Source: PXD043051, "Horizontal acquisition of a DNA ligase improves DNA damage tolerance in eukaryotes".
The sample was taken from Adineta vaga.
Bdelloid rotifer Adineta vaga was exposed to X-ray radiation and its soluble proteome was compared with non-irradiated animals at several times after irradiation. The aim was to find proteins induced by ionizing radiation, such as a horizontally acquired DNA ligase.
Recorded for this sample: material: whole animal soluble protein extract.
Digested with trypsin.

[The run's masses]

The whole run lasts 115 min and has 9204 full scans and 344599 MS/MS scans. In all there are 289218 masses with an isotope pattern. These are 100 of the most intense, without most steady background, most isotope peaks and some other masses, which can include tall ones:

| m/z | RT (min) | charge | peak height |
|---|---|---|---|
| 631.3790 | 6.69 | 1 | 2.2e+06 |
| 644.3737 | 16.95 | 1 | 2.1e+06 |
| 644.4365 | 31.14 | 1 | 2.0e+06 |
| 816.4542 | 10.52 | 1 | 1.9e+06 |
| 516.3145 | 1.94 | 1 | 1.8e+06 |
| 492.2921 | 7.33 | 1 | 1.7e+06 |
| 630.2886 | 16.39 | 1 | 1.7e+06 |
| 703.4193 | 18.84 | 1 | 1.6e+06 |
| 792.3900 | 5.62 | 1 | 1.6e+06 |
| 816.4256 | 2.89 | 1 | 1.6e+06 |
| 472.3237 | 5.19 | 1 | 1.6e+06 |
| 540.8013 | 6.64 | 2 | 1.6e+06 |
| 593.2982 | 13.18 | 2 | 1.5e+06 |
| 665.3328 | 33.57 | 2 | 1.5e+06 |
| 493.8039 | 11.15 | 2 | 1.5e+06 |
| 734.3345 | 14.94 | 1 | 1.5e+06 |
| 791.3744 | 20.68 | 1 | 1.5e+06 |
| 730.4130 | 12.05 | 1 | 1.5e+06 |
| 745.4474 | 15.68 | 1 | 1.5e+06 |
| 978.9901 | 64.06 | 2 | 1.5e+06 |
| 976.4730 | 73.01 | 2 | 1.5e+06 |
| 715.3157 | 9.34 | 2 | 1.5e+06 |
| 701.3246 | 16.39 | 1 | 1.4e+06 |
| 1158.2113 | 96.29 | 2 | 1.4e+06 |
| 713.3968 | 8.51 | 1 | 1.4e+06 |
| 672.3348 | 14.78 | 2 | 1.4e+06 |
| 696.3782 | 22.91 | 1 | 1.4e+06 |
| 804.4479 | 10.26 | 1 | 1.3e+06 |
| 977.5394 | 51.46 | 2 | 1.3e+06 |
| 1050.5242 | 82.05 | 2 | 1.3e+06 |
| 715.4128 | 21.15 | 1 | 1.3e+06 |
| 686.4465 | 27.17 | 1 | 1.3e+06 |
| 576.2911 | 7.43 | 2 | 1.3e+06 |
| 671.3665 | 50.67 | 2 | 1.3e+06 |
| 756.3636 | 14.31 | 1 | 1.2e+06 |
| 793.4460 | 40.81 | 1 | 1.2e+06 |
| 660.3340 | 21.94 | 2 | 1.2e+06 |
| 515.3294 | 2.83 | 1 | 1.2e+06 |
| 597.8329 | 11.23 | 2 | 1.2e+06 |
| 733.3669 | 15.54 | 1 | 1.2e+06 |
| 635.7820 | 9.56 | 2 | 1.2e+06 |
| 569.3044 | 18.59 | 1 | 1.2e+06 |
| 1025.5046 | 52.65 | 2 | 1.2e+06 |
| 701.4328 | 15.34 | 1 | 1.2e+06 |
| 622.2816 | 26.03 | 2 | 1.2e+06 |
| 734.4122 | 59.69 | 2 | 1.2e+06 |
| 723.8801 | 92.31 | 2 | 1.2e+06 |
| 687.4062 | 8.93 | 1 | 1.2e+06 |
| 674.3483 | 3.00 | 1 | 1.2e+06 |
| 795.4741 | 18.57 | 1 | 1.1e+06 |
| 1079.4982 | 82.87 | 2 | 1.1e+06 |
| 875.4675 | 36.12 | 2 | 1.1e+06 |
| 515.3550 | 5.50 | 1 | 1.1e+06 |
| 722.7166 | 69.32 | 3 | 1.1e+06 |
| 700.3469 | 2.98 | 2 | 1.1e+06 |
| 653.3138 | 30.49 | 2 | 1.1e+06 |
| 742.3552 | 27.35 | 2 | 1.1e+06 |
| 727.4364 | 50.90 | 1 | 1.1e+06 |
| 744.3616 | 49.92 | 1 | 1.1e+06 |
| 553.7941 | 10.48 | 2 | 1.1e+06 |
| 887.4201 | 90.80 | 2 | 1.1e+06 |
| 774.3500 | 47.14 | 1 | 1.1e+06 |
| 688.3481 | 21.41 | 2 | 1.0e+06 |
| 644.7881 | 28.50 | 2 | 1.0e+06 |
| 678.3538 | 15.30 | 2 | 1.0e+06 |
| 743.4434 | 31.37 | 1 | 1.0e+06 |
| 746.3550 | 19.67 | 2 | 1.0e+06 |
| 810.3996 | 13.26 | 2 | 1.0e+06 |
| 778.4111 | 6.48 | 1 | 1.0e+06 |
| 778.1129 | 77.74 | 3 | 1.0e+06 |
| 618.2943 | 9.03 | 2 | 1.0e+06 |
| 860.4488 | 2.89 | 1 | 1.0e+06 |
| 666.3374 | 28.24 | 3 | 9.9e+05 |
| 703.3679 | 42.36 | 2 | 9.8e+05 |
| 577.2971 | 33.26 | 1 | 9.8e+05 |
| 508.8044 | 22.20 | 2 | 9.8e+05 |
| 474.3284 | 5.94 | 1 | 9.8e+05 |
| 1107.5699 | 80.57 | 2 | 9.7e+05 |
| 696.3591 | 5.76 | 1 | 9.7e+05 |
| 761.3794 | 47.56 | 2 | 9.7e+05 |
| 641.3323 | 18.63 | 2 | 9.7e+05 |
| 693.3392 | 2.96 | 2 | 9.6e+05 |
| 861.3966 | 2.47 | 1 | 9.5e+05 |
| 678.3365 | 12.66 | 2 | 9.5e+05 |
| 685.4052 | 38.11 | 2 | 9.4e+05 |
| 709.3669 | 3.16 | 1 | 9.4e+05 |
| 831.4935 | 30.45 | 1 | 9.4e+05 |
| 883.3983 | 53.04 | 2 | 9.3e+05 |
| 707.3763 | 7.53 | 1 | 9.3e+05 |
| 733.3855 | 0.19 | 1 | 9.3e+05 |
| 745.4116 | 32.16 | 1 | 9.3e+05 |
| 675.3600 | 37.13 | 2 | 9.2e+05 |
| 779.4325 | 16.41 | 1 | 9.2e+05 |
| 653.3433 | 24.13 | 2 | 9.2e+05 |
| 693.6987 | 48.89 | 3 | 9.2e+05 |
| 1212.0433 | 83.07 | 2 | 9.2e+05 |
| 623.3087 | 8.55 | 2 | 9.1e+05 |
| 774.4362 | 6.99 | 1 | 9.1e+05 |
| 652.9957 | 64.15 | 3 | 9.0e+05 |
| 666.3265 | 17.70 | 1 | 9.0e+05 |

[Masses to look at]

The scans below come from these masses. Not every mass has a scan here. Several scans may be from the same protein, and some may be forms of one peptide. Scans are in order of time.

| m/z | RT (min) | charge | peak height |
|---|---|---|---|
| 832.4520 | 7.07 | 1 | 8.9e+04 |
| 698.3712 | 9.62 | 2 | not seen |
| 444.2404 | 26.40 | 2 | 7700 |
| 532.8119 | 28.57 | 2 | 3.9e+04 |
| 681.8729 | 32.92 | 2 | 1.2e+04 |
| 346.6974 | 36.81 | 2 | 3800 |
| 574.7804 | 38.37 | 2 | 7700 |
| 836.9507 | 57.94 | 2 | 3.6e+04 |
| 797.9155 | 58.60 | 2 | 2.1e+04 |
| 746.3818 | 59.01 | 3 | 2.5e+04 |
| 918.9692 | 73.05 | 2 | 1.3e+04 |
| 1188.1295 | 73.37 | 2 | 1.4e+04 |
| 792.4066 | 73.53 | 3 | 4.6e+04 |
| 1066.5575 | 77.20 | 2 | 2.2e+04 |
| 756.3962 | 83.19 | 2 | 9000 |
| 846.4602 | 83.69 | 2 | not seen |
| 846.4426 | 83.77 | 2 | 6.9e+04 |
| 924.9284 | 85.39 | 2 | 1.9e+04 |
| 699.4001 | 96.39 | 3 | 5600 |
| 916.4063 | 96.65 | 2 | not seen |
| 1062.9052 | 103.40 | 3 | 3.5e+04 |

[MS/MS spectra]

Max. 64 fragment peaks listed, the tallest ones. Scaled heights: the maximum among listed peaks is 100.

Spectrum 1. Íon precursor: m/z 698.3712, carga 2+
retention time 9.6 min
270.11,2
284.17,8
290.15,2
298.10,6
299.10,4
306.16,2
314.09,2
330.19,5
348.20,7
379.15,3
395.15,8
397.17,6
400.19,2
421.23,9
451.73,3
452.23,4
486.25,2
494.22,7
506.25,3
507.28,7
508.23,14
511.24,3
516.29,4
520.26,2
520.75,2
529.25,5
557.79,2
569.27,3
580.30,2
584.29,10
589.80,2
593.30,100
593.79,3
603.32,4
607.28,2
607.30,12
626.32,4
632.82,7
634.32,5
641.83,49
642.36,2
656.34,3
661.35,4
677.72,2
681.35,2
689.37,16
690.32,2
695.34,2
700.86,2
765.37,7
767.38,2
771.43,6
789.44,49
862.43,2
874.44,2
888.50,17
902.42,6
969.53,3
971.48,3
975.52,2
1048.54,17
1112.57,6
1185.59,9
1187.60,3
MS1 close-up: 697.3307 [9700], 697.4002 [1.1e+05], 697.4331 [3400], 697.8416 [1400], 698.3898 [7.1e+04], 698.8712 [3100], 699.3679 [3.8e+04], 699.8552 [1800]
Rank 1: IPHC(cam)VPISAHHK
P(correct): 0.99
Competing matches: none in contention
Identified fragments:
* 284.17 = y2
* 298.10 = int HC(cam)
* 330.19 = b3-18
* 348.20 = b3
* 395.15 = int PHC(cam)
* 397.17 = int HC(cam)V
* 421.23 = y3
* 494.22 = int PHC(cam)V
* 508.23 = b4
* 584.29 = y10-18^2
* 593.30 = y10^2
* 607.30 = b5
* 632.82 = y11-18^2
* 641.83 = y11^2
* 689.37 = parent-18^2
* 771.43 = y7-18
* 789.44 = y7
* 888.50 = y8
* 975.52 = b9
* 1048.54 = y9
* 1112.57 = b10
* 1185.59 = y10

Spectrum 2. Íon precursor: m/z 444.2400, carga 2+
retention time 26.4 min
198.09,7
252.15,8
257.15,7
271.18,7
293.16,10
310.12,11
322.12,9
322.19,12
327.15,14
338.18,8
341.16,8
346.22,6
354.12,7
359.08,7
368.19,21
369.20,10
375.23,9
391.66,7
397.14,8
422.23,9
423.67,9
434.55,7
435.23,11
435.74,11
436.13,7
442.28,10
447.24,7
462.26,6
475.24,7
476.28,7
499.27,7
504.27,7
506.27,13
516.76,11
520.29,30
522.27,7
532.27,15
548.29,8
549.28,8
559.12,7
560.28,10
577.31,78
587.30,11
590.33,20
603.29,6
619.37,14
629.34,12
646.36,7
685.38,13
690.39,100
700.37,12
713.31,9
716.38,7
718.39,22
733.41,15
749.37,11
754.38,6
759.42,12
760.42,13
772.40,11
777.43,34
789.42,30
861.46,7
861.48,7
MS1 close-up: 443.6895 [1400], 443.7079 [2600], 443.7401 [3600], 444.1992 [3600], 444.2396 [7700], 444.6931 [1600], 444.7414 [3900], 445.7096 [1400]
Rank 1: QS(-h2o)LGPTFR
P(correct): 0.80
Competing matches: none in contention
Identified fragments:
* 198.09 = b2
* 293.16 = b3-18
* 368.19 = b4
* 520.29 = y4
* 548.29 = b6-18
* 560.28 = y5-17
* 577.31 = y5
* 690.39 = y6
* 759.42 = y7

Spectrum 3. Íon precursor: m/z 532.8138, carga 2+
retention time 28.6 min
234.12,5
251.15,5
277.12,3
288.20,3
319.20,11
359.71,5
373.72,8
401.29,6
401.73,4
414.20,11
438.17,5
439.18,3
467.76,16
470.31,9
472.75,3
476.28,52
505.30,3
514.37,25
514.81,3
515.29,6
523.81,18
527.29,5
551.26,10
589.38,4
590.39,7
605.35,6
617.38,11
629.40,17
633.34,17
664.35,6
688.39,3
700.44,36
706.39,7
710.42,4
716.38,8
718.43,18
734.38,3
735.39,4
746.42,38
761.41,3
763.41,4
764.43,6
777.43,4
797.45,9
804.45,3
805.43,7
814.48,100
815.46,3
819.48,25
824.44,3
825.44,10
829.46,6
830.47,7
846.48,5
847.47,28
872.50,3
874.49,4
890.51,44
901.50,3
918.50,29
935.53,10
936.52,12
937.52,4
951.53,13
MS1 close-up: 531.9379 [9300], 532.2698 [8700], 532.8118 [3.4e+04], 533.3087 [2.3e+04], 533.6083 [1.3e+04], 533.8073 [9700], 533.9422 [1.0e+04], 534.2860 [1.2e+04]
Rank 1: IHNADIILR
P(correct): 0.50
Competing matches: IHNADIIIR, 0.50
These differ only by I and L, which have the same mass.
Identified fragments for the leading candidate:
* 251.15 = b2
* 288.20 = y2
* 401.29 = y3
* 414.20 = int NADI
* 467.76 = y8-17^2
* 476.28 = y8^2
* 514.37 = y4
* 523.81 = parent-18^2
* 551.26 = b5
* 629.40 = y5
* 664.35 = b6
* 700.44 = y6
* 777.43 = b7
* 797.45 = y7-17
* 814.48 = y7
* 872.50 = b8-18
* 890.51 = b8
* 951.53 = y8

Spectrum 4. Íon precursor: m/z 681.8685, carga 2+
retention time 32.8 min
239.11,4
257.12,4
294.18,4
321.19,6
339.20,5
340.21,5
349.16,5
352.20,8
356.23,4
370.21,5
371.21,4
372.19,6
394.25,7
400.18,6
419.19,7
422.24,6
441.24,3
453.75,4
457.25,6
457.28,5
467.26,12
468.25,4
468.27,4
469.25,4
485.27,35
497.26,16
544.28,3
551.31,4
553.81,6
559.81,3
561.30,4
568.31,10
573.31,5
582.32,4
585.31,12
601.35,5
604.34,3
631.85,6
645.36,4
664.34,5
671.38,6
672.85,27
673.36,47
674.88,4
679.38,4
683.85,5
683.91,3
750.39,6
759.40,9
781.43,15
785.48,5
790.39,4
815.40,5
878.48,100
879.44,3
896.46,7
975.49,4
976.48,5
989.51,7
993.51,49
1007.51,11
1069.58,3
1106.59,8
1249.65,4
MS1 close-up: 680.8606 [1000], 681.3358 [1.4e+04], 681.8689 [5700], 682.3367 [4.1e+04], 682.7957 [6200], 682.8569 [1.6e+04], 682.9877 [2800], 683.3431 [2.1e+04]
Rank 1: LNKEPPNIYFK
P(correct): 0.90
Competing matches: none in contention
Identified fragments:
* 294.18 = y2
* 339.20 = b3-17
* 356.23 = b3
* 372.19 = int NKE
* 453.75 = b8^2
* 457.25 = y3
* 457.28 = a4
* 467.26 = b4-18
* 468.25 = b4-17
* 485.27 = b4
* 568.31 = y9^2
* 582.32 = b5
* 585.31 = int PPNIY
* 673.36 = parent-17^2
* 679.38 = b6
* 781.43 = y6
* 878.48 = y7
* 989.51 = y8-18
* 1007.51 = y8
* 1069.58 = b9
* 1249.65 = y10

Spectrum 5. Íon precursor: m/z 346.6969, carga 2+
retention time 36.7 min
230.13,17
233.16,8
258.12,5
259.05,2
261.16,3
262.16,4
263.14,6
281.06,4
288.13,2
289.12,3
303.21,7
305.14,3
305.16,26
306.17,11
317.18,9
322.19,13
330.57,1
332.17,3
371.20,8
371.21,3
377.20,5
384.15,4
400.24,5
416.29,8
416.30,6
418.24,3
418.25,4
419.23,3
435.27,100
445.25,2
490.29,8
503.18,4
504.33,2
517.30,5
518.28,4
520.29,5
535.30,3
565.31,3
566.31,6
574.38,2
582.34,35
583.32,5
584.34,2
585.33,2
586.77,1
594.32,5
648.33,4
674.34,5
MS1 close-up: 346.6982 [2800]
Rank 1: not identified

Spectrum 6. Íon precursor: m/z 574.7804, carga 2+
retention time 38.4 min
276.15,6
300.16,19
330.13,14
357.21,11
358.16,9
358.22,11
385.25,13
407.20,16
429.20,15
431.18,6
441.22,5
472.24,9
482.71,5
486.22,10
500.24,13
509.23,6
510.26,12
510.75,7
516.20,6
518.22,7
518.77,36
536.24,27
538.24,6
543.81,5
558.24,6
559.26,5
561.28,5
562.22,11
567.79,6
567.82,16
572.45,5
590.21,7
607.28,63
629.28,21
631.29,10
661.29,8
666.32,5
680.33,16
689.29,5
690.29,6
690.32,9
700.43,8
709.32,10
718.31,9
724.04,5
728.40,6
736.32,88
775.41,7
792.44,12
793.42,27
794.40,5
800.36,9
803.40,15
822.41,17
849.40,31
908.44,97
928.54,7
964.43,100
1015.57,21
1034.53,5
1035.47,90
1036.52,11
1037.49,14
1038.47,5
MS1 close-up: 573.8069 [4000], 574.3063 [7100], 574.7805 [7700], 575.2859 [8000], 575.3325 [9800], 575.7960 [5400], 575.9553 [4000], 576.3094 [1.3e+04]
Rank 1: IADIEAEMEK
P(correct): 0.99
Competing matches: none in contention
Identified fragments:
* 276.15 = y2
* 300.16 = b3
* 330.13 = int EAE
* 358.16 = int DIE
* 407.20 = y3
* 429.20 = int ADIE
* 482.71 = y8^2
* 509.23 = y9-18^2
* 518.22 = y4-18
* 536.24 = y4
* 607.28 = y5
* 718.31 = y6-18
* 736.32 = y6
* 849.40 = y7
* 964.43 = y8
* 1035.47 = y9

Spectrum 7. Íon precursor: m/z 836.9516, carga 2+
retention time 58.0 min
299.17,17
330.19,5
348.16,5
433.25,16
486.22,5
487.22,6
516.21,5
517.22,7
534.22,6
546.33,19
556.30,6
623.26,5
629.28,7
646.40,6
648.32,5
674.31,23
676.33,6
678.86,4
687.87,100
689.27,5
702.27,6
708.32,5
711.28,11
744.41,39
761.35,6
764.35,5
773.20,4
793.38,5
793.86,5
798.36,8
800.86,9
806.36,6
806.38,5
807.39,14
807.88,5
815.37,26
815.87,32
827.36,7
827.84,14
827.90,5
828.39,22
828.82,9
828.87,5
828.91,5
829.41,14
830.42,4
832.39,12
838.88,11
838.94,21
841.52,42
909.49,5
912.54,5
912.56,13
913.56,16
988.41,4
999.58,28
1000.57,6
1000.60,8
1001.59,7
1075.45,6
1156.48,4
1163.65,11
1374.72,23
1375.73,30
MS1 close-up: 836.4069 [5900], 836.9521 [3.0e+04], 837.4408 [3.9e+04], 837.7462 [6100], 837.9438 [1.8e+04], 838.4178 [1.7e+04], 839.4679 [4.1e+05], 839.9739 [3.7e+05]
Rank 1: GQLPDYSAPVVLTQGK
P(correct): 0.90
Competing matches: none in contention
Identified fragments:
* 299.17 = b3
* 433.25 = y4
* 534.22 = int PDYSA
* 546.33 = y5
* 674.31 = b6
* 678.86 = y13-18^2
* 687.87 = y13^2
* 744.41 = y14^2
* 761.35 = b7
* 815.37 = b8-17
* 832.39 = b8
* 841.52 = y8
* 912.56 = y9
* 999.58 = y10
* 1374.72 = y13
* 1375.73 = y13 M+1

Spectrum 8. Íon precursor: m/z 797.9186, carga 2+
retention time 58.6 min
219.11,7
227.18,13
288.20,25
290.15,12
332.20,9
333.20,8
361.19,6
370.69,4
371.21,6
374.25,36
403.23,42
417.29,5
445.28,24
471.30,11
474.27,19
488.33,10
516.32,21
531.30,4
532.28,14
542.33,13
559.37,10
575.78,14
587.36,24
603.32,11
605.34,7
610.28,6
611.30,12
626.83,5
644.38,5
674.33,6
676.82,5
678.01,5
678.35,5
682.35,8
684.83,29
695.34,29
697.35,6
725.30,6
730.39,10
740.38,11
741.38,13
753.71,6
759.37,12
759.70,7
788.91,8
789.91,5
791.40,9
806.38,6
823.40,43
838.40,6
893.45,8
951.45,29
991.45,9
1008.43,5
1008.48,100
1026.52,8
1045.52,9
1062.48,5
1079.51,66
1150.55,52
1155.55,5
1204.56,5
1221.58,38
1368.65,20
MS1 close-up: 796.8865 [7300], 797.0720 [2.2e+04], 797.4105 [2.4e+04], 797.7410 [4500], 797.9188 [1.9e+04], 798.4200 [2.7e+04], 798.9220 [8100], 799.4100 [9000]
Rank 1: LIFAAAGQRFEDTR
P(correct): 0.50
Competing matches: LLFAAAGQRFEDTR, 0.50
These differ only by I and L, which have the same mass.
Identified fragments for the leading candidate:
* 227.18 = b2
* 290.15 = int FAA
* 374.25 = b3
* 445.28 = b4
* 516.32 = b5
* 575.78 = y10^2
* 587.36 = b6
* 611.30 = y11^2
* 644.38 = b7
* 684.83 = y12^2
* 741.38 = y13^2
* 788.91 = parent-18^2
* 806.38 = y6-17
* 823.40 = y6
* 951.45 = y7
* 991.45 = y8-17
* 1008.48 = y8
* 1062.48 = y9-17
* 1079.51 = y9
* 1150.55 = y10
* 1204.56 = y11-17
* 1221.58 = y11
* 1368.65 = y12

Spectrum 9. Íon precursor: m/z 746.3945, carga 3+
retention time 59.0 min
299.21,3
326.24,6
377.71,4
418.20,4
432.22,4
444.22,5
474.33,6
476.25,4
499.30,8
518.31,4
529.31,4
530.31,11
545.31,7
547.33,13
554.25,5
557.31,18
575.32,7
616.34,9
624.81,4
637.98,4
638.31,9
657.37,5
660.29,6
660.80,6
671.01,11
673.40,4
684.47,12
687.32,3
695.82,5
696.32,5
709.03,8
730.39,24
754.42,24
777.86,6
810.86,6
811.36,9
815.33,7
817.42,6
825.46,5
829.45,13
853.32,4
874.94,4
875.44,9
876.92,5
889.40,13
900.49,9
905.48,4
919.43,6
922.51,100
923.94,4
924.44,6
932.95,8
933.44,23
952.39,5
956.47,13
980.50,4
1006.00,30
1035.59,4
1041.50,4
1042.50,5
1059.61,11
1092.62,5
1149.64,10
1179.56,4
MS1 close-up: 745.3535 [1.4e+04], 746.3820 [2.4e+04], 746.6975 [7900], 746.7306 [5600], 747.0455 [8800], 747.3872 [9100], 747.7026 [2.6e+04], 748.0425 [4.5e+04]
Rank 1: IIVYDHNADHPDYPITILK
P(correct): 0.99
Competing matches: none in contention
Identified fragments:
* 326.24 = b3
* 474.33 = y4
* 530.31 = y9^2
* 637.98 = y16^3
* 638.31 = b11^2
* 671.01 = y17^3
* 684.47 = y6
* 687.32 = b12-17^2
* 695.82 = b12^2
* 696.32 = b12^2 M+1
* 817.42 = y14^2
* 874.94 = y15^2
* 923.94 = b16-18^2
* 924.44 = b16-17^2
* 932.95 = b16^2
* 956.47 = y16^2
* 980.50 = b17-18^2
* 1006.00 = y17^2
* 1041.50 = b9
* 1059.61 = y9

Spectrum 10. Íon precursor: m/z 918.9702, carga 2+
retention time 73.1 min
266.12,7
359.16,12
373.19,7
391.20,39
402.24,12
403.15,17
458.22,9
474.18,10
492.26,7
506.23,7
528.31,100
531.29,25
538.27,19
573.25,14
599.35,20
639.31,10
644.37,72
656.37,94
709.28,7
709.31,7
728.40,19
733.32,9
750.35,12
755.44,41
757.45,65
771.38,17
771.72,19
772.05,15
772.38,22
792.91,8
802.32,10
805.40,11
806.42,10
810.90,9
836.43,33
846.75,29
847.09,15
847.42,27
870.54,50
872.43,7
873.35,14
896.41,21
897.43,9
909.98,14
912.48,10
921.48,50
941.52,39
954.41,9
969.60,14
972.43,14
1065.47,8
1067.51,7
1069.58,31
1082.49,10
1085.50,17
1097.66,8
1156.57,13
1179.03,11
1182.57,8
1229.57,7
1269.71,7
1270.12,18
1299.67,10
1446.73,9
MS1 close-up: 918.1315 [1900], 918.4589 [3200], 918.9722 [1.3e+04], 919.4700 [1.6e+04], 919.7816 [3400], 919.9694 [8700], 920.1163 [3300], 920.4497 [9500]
Rank 1: NLYFTEQWVGAPGNLK
P(correct): 0.99
Competing matches: none in contention
Identified fragments:
* 373.19 = b3-18
* 391.20 = b3
* 506.23 = int FTEQ
* 528.31 = y5
* 538.27 = b4
* 599.35 = y6
* 639.31 = b5
* 656.37 = y7
* 750.35 = b6-18
* 755.44 = y8
* 805.40 = y14^2
* 896.41 = b7
* 941.52 = y9
* 1065.47 = b8-17
* 1069.58 = y10
* 1082.49 = b8
* 1299.67 = y12
* 1446.73 = y13

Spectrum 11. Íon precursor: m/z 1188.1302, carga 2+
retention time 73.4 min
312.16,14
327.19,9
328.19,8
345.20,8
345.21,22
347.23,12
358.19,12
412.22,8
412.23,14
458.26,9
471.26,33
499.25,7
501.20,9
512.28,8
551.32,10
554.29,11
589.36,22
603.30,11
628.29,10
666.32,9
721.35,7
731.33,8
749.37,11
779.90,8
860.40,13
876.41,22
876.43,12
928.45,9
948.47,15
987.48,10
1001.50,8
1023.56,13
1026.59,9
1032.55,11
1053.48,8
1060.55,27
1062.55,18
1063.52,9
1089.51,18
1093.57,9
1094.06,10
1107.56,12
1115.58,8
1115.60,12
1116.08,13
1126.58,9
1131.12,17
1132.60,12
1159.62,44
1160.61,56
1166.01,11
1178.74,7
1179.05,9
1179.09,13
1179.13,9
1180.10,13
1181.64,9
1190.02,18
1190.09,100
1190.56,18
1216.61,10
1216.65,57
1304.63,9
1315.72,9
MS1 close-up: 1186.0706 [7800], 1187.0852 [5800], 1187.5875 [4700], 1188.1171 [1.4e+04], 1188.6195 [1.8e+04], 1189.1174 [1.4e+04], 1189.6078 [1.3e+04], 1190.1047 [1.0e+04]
Rank 1: DKGGINYQALVPQTSLDLDTVK
P(correct): 0.60
Competing matches: none in contention
Identified fragments:
* 347.23 = y3
* 471.26 = b5
* 731.33 = b7-17
* 876.43 = b8
* 1032.55 = a10
* 1060.55 = b10
* 1159.62 = b11
* 1179.13 = parent-18^2
* 1216.65 = y11
* 1315.72 = y12

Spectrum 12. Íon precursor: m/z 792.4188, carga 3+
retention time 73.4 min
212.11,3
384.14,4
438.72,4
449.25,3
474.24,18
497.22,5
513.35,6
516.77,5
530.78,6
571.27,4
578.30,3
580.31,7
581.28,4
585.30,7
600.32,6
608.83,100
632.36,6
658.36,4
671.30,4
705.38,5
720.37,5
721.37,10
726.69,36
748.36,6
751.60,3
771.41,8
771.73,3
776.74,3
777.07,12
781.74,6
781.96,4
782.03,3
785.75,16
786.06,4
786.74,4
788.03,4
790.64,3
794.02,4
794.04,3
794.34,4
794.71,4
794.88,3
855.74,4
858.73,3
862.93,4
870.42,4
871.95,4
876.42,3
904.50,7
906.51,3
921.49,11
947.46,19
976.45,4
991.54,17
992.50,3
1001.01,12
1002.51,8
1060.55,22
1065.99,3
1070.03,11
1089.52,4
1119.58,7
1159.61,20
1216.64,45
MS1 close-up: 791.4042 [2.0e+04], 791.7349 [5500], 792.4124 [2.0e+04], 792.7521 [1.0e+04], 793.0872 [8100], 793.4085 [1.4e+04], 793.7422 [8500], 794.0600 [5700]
Rank 1: DKGGINYQALVPQTSLDLDTVK
P(correct): 0.90
Competing matches: none in contention
Identified fragments:
* 438.72 = b8^2
* 474.24 = b9^2
* 530.78 = b10^2
* 580.31 = b11^2
* 585.30 = b6
* 600.32 = y11-17^2
* 608.83 = y11^2
* 658.36 = y12^2
* 720.37 = a7
* 748.36 = b7
* 786.74 = parent-17^3
* 876.42 = b8
* 947.46 = b9
* 991.54 = y9
* 1060.55 = b10
* 1119.58 = y10
* 1159.61 = b11
* 1216.64 = y11

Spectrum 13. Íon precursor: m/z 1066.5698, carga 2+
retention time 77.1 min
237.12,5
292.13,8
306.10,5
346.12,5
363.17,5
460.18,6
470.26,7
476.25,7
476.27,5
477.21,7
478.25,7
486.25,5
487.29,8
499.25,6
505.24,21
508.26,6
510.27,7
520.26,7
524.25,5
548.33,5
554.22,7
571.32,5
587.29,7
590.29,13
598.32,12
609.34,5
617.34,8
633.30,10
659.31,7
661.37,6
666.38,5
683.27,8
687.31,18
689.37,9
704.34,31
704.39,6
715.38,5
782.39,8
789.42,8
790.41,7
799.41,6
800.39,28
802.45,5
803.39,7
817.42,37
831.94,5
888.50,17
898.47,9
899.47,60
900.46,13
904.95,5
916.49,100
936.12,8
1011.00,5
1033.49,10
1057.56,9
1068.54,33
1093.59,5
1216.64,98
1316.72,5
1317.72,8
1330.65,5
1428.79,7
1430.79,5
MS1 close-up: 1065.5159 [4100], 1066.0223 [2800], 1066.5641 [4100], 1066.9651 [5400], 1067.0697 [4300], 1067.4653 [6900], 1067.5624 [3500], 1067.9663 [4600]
Against scan 12, the neutral mass is about 243.11 Da lighter. Shared peaks include that scan's y11. Shifted by that mass: scan 12's b8 to 633.30 (b6 here), b9 to 704.34 (b7 here), b10 to 817.42 (b8 here), b11 to 916.49 (b9 here).
Rank 1: GGINYQALVPQTSLDLDTVK
P(correct): 0.90
Competing matches: none in contention
Identified fragments:
* 292.13 = int YQ
* 363.17 = int YQA
* 476.25 = int YQAL
* 505.24 = b5
* 633.30 = b6
* 687.31 = b7-17
* 704.34 = b7
* 789.42 = a8
* 799.41 = b8-18
* 800.39 = b8-17
* 817.42 = b8
* 888.50 = a9
* 898.47 = b9-18
* 899.47 = b9-17
* 916.49 = b9
* 1057.56 = parent-18^2
* 1216.64 = y11
* 1428.79 = y13

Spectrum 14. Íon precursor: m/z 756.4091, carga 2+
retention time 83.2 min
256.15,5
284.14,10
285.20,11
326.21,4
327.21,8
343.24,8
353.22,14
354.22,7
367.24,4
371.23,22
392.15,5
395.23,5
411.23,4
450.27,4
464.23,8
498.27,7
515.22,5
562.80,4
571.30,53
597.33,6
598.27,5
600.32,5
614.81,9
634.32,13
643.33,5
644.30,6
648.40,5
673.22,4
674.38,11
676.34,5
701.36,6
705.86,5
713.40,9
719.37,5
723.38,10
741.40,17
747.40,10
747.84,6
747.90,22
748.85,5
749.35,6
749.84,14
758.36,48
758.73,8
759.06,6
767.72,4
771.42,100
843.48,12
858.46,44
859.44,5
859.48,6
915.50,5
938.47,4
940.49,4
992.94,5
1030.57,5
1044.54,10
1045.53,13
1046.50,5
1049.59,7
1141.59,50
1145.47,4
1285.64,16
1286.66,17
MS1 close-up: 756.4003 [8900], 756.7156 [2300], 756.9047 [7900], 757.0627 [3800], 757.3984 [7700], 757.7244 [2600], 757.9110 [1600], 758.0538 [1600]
Rank 1: LLGSPWSPPIWMK
P(correct): 0.99
Competing matches: none in contention
Identified fragments:
* 256.15 = int PW-28
* 284.14 = int PW
* 343.24 = a4
* 353.22 = b4-18
* 371.23 = b4
* 395.23 = int SPPI
* 450.27 = b5-18
* 464.23 = y3
* 571.30 = y9^2
* 614.81 = y10^2
* 634.32 = y11-18^2
* 643.33 = y11^2
* 674.38 = y5
* 713.40 = a7
* 723.38 = b7-18
* 741.40 = b7
* 747.40 = parent-18^2
* 747.90 = parent-17^2
* 771.42 = y6
* 858.46 = y7
* 1030.57 = b10-18
* 1044.54 = y8
* 1045.53 = y8 M+1
* 1141.59 = y9
* 1285.64 = y11

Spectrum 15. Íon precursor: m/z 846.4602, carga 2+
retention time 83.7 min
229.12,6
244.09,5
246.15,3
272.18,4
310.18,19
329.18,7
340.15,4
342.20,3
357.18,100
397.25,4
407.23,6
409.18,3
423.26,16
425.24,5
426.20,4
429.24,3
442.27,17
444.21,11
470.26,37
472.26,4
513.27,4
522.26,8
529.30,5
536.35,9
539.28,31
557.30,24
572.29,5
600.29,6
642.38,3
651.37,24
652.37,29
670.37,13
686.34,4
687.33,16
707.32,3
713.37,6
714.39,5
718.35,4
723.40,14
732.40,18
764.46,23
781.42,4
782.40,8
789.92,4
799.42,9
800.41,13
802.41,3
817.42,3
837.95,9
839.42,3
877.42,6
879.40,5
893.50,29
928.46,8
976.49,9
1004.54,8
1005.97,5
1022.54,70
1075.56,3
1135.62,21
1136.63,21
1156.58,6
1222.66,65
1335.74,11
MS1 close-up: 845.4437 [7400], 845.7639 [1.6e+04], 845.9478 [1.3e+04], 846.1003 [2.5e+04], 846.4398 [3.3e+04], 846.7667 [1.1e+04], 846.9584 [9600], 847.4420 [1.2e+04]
Rank 1: not identified

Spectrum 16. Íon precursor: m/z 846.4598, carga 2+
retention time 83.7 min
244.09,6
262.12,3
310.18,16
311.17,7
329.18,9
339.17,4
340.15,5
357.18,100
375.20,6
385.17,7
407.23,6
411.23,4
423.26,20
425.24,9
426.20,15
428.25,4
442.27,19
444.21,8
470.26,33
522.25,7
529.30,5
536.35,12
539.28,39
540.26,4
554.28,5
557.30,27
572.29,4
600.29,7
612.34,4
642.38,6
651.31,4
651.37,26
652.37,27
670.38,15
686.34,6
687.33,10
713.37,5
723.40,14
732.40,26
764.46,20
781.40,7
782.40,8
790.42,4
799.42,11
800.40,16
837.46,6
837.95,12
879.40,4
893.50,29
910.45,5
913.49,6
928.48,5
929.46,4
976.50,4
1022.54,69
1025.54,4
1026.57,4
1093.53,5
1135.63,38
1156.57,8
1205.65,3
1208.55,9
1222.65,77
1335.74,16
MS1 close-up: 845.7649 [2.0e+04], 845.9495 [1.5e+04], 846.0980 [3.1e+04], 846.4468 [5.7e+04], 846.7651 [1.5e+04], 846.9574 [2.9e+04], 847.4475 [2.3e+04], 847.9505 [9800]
Rank 1: unassigned

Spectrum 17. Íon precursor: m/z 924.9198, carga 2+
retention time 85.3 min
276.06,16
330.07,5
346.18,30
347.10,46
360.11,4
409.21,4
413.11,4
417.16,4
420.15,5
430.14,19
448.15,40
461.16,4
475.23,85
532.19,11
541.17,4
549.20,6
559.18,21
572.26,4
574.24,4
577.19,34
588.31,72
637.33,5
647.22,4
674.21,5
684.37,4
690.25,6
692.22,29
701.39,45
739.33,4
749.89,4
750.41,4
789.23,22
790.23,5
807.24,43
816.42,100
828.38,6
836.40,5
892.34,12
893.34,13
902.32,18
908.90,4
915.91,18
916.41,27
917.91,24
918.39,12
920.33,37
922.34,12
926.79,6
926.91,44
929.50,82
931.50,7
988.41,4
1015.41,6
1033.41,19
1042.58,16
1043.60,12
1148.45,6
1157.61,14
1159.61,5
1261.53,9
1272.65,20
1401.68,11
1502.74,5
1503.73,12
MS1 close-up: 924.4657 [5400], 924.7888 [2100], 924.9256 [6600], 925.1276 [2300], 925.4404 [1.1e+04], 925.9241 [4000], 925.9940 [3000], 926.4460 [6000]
Rank 1: C(cam)DATEDDIIDLIEGNR
P(correct): 0.99
Competing matches: none in contention
Identified fragments:
* 276.06 = b2
* 346.18 = y3
* 347.10 = b3
* 360.11 = int EDD
* 417.16 = int DATE
* 420.15 = a4
* 430.14 = b4-18
* 448.15 = b4
* 475.23 = y4
* 549.20 = a5
* 559.18 = b5-18
* 577.19 = b5
* 588.31 = y5
* 674.21 = b6-18
* 684.37 = y6-17
* 692.22 = b6
* 701.39 = y6
* 789.23 = b7-18
* 807.24 = b7
* 816.42 = y7
* 892.34 = a8
* 893.34 = a8 M+1
* 902.32 = b8-18
* 915.91 = parent-18^2
* 916.41 = parent-17^2
* 920.33 = b8
* 929.50 = y8
* 1015.41 = b9-18
* 1033.41 = b9
* 1042.58 = y9
* 1148.45 = b10
* 1157.61 = y10
* 1261.53 = b11
* 1272.65 = y11
* 1401.68 = y12
* 1502.74 = y13

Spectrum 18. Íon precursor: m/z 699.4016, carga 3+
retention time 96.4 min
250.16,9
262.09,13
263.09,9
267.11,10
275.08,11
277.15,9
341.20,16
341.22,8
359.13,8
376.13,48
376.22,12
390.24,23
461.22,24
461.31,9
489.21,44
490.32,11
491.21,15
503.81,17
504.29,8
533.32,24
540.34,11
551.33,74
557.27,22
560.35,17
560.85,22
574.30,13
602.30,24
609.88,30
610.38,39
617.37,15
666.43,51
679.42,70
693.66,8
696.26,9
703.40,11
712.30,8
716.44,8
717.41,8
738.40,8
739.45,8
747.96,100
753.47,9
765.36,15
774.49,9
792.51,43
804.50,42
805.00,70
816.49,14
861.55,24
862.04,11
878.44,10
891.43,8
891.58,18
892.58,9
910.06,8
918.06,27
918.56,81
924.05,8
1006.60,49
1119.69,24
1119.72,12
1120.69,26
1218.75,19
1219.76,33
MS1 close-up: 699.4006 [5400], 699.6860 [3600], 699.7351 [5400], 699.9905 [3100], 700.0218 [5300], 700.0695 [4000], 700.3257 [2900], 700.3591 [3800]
Rank 1: TC(cam)NLIYIVLDVLKPLGHK
P(correct): 0.99
Competing matches: none in contention
Identified fragments:
* 262.09 = b2
* 275.08 = int C(cam)N
* 277.15 = int IY
* 341.20 = y3
* 341.22 = int NLI
* 376.13 = b3
* 376.22 = int YIV
* 390.24 = int LIY
* 489.21 = b4
* 503.81 = y9^2
* 551.33 = y5
* 560.35 = y10^2
* 560.85 = y10^2 M+1
* 602.30 = b5
* 609.88 = y11^2
* 610.38 = y11^2 M+1
* 666.43 = y12^2
* 679.42 = y6
* 739.45 = y13-17^2
* 747.96 = y13^2
* 765.36 = b6
* 792.51 = y7
* 804.50 = y14^2
* 805.00 = y14^2 M+1
* 878.44 = b7
* 891.58 = y8
* 918.06 = y16^2
* 1006.60 = y9
* 1119.69 = y10
* 1120.69 = y10 M+1
* 1218.75 = y11

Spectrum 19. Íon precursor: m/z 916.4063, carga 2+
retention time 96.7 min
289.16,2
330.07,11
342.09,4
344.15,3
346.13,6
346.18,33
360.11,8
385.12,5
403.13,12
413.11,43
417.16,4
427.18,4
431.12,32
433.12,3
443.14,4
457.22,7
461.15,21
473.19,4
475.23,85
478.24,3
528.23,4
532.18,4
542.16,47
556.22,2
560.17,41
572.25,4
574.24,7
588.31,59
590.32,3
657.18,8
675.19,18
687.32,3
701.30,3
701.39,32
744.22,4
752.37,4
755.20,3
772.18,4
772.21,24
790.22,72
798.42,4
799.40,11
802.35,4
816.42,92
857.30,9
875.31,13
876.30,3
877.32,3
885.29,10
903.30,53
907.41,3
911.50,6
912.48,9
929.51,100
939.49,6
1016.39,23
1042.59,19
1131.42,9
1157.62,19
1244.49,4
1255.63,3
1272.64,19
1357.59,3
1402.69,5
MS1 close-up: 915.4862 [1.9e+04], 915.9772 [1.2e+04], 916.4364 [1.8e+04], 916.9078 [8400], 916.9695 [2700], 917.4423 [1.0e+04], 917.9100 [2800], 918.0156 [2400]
Against scan 17, this peptide measures about 17.03 Da lighter. The peaks in common include scan 17's y4, y5, y6, y7, y8, y9, y10 and y11. Shifted by that mass: that scan's b3 to 330.07, b4 to 431.12, b5 to 560.17, b6 to 675.19, b7 to 790.22.
Rank 1: C(pyrocam)DATEDDIIDLIEGNR
P(correct): 0.70
Competing matches: none in contention
Identified fragments:
* 289.16 = y2
* 330.07 = b3
* 342.09 = int EDD-18
* 346.18 = y3
* 360.11 = int EDD
* 403.13 = a4
* 413.11 = b4-18
* 417.16 = int DATE
* 431.12 = b4
* 457.22 = y4-18
* 461.15 = int TEDD
* 473.19 = int EDDI
* 475.23 = y4
* 542.16 = b5-18
* 560.17 = b5
* 588.31 = y5
* 657.18 = b6-18
* 675.19 = b6
* 701.39 = y6
* 772.21 = b7-18
* 790.22 = b7
* 816.42 = y7
* 875.31 = a8
* 885.29 = b8-18
* 903.30 = b8
* 911.50 = y8-18
* 912.48 = y8-17
* 929.51 = y8
* 1016.39 = b9
* 1042.59 = y9
* 1131.42 = b10
* 1157.62 = y10
* 1244.49 = b11
* 1255.63 = y11-17
* 1272.64 = y11
* 1357.59 = b12

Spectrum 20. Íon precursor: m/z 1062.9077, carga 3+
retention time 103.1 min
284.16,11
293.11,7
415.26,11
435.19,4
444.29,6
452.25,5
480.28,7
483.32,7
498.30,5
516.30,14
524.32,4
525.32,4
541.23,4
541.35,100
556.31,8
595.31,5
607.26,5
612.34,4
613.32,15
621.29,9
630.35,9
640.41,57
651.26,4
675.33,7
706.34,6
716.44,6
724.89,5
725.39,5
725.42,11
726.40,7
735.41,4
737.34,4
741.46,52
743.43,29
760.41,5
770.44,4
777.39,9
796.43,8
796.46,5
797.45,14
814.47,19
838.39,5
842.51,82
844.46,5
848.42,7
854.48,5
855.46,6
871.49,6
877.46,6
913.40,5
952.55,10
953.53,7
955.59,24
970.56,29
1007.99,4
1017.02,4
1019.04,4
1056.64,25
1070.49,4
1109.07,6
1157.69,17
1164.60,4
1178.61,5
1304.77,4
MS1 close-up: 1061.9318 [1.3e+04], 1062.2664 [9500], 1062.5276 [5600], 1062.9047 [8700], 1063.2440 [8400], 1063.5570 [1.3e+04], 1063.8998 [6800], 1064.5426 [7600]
Rank 1: STLLTNLAGVYSEVAAYEFTTLTTVPGVIR
P(correct): 0.99
Competing matches: none in contention
Identified fragments:
* 284.16 = b3-18
* 293.11 = int YE
* 415.26 = b4
* 435.19 = int AAYE
* 444.29 = y4
* 498.30 = b5-18
* 516.30 = b5
* 524.32 = y5-17
* 541.23 = int YEFT
* 541.35 = y5
* 612.34 = b6-18
* 613.32 = b6-17
* 630.35 = b6
* 640.41 = y6
* 725.42 = b7-18
* 726.40 = b7-17
* 741.46 = y7
* 743.43 = b7
* 796.46 = b8-18
* 797.45 = b8-17
* 814.47 = b8
* 842.51 = y8
* 871.49 = b9
* 952.55 = b10-18
* 953.53 = b10-17
* 955.59 = y9
* 970.56 = b10
* 1019.04 = y19-17^2
* 1056.64 = y10
* 1109.07 = y20^2
* 1157.69 = y11
* 1178.61 = y22-17^2
* 1304.77 = y12

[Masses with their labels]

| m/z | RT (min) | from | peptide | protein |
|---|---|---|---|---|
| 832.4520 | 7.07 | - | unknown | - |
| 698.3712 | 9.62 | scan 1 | IPHC(cam)VPISAHHK | Uncharacterized protein (A0A818K0A9) |
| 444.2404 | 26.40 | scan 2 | QS(-h2o)LGPTFR (uncertain) | Glucosylceramidase (A0A815HEH7), if the peptide is right |
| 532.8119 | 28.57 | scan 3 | IHNADIILR (I or L uncertain) | Uncharacterized protein (A0A818K0A9) |
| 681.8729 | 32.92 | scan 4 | LNKEPPNIYFK | a variant or close relative of Uncharacterized protein (A0A818K0A9) |
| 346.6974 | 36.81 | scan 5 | unknown | - |
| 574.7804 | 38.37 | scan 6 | IADIEAEMEK | Uncharacterized protein (A0A818K0A9) |
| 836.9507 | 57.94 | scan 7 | GQLPDYSAPVVLTQGK | a variant or close relative of Uncharacterized protein (A0A818K0A9) |
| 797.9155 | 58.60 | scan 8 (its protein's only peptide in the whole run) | LIFAAAGQRFEDTR (I or L uncertain) | glutathione transferase (A0A819VUU7) (rests on one peptide) |
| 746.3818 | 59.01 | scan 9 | IIVYDHNADHPDYPITILK | Glucosylceramidase (A0A815HEH7) |
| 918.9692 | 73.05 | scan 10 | NLYFTEQWVGAPGNLK | Glucosylceramidase (A0A815HEH7) |
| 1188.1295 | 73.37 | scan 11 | DKGGINYQALVPQTSLDLDTVK (uncertain) | Uncharacterized protein (A0A818K0A9), if the peptide is right |
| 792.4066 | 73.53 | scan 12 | DKGGINYQALVPQTSLDLDTVK | Uncharacterized protein (A0A818K0A9) |
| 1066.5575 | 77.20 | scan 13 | GGINYQALVPQTSLDLDTVK | Uncharacterized protein (A0A818K0A9) |
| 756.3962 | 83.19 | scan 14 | LLGSPWSPPIWMK | a variant or close relative of Glucosylceramidase (A0A815HEH7) |
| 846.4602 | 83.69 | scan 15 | unknown | - |
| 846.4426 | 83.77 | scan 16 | unknown | - |
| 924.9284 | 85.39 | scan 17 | C(cam)DATEDDIIDLIEGNR | Uncharacterized protein (A0A818K0A9) |
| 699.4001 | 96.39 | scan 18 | TC(cam)NLIYIVLDVLKPLGHK | Uncharacterized protein (A0A818K0A9) |
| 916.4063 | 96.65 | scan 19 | C(pyrocam)DATEDDIIDLIEGNR (uncertain) | Uncharacterized protein (A0A818K0A9), if the peptide is right |
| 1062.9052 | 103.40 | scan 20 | STLLTNLAGVYSEVAAYEFTTLTTVPGVIR | Uncharacterized protein (A0A818K0A9) |

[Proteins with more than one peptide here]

- Scans 1, 3, 4, 6, 7, 12, 13, 17, 18 and 20: 10 peptides of Uncharacterized protein (BJG266_LOCUS13169, A0A818K0A9, Adineta steineri) or of its close relatives. Scans 11 and 19 may belong here too.
- Scans 9, 10 and 14: 3 peptides of Glucosylceramidase (EDS130_LOCUS34372, A0A815HEH7, Adineta ricciae) or of its close relatives. Scan 2 may belong here too.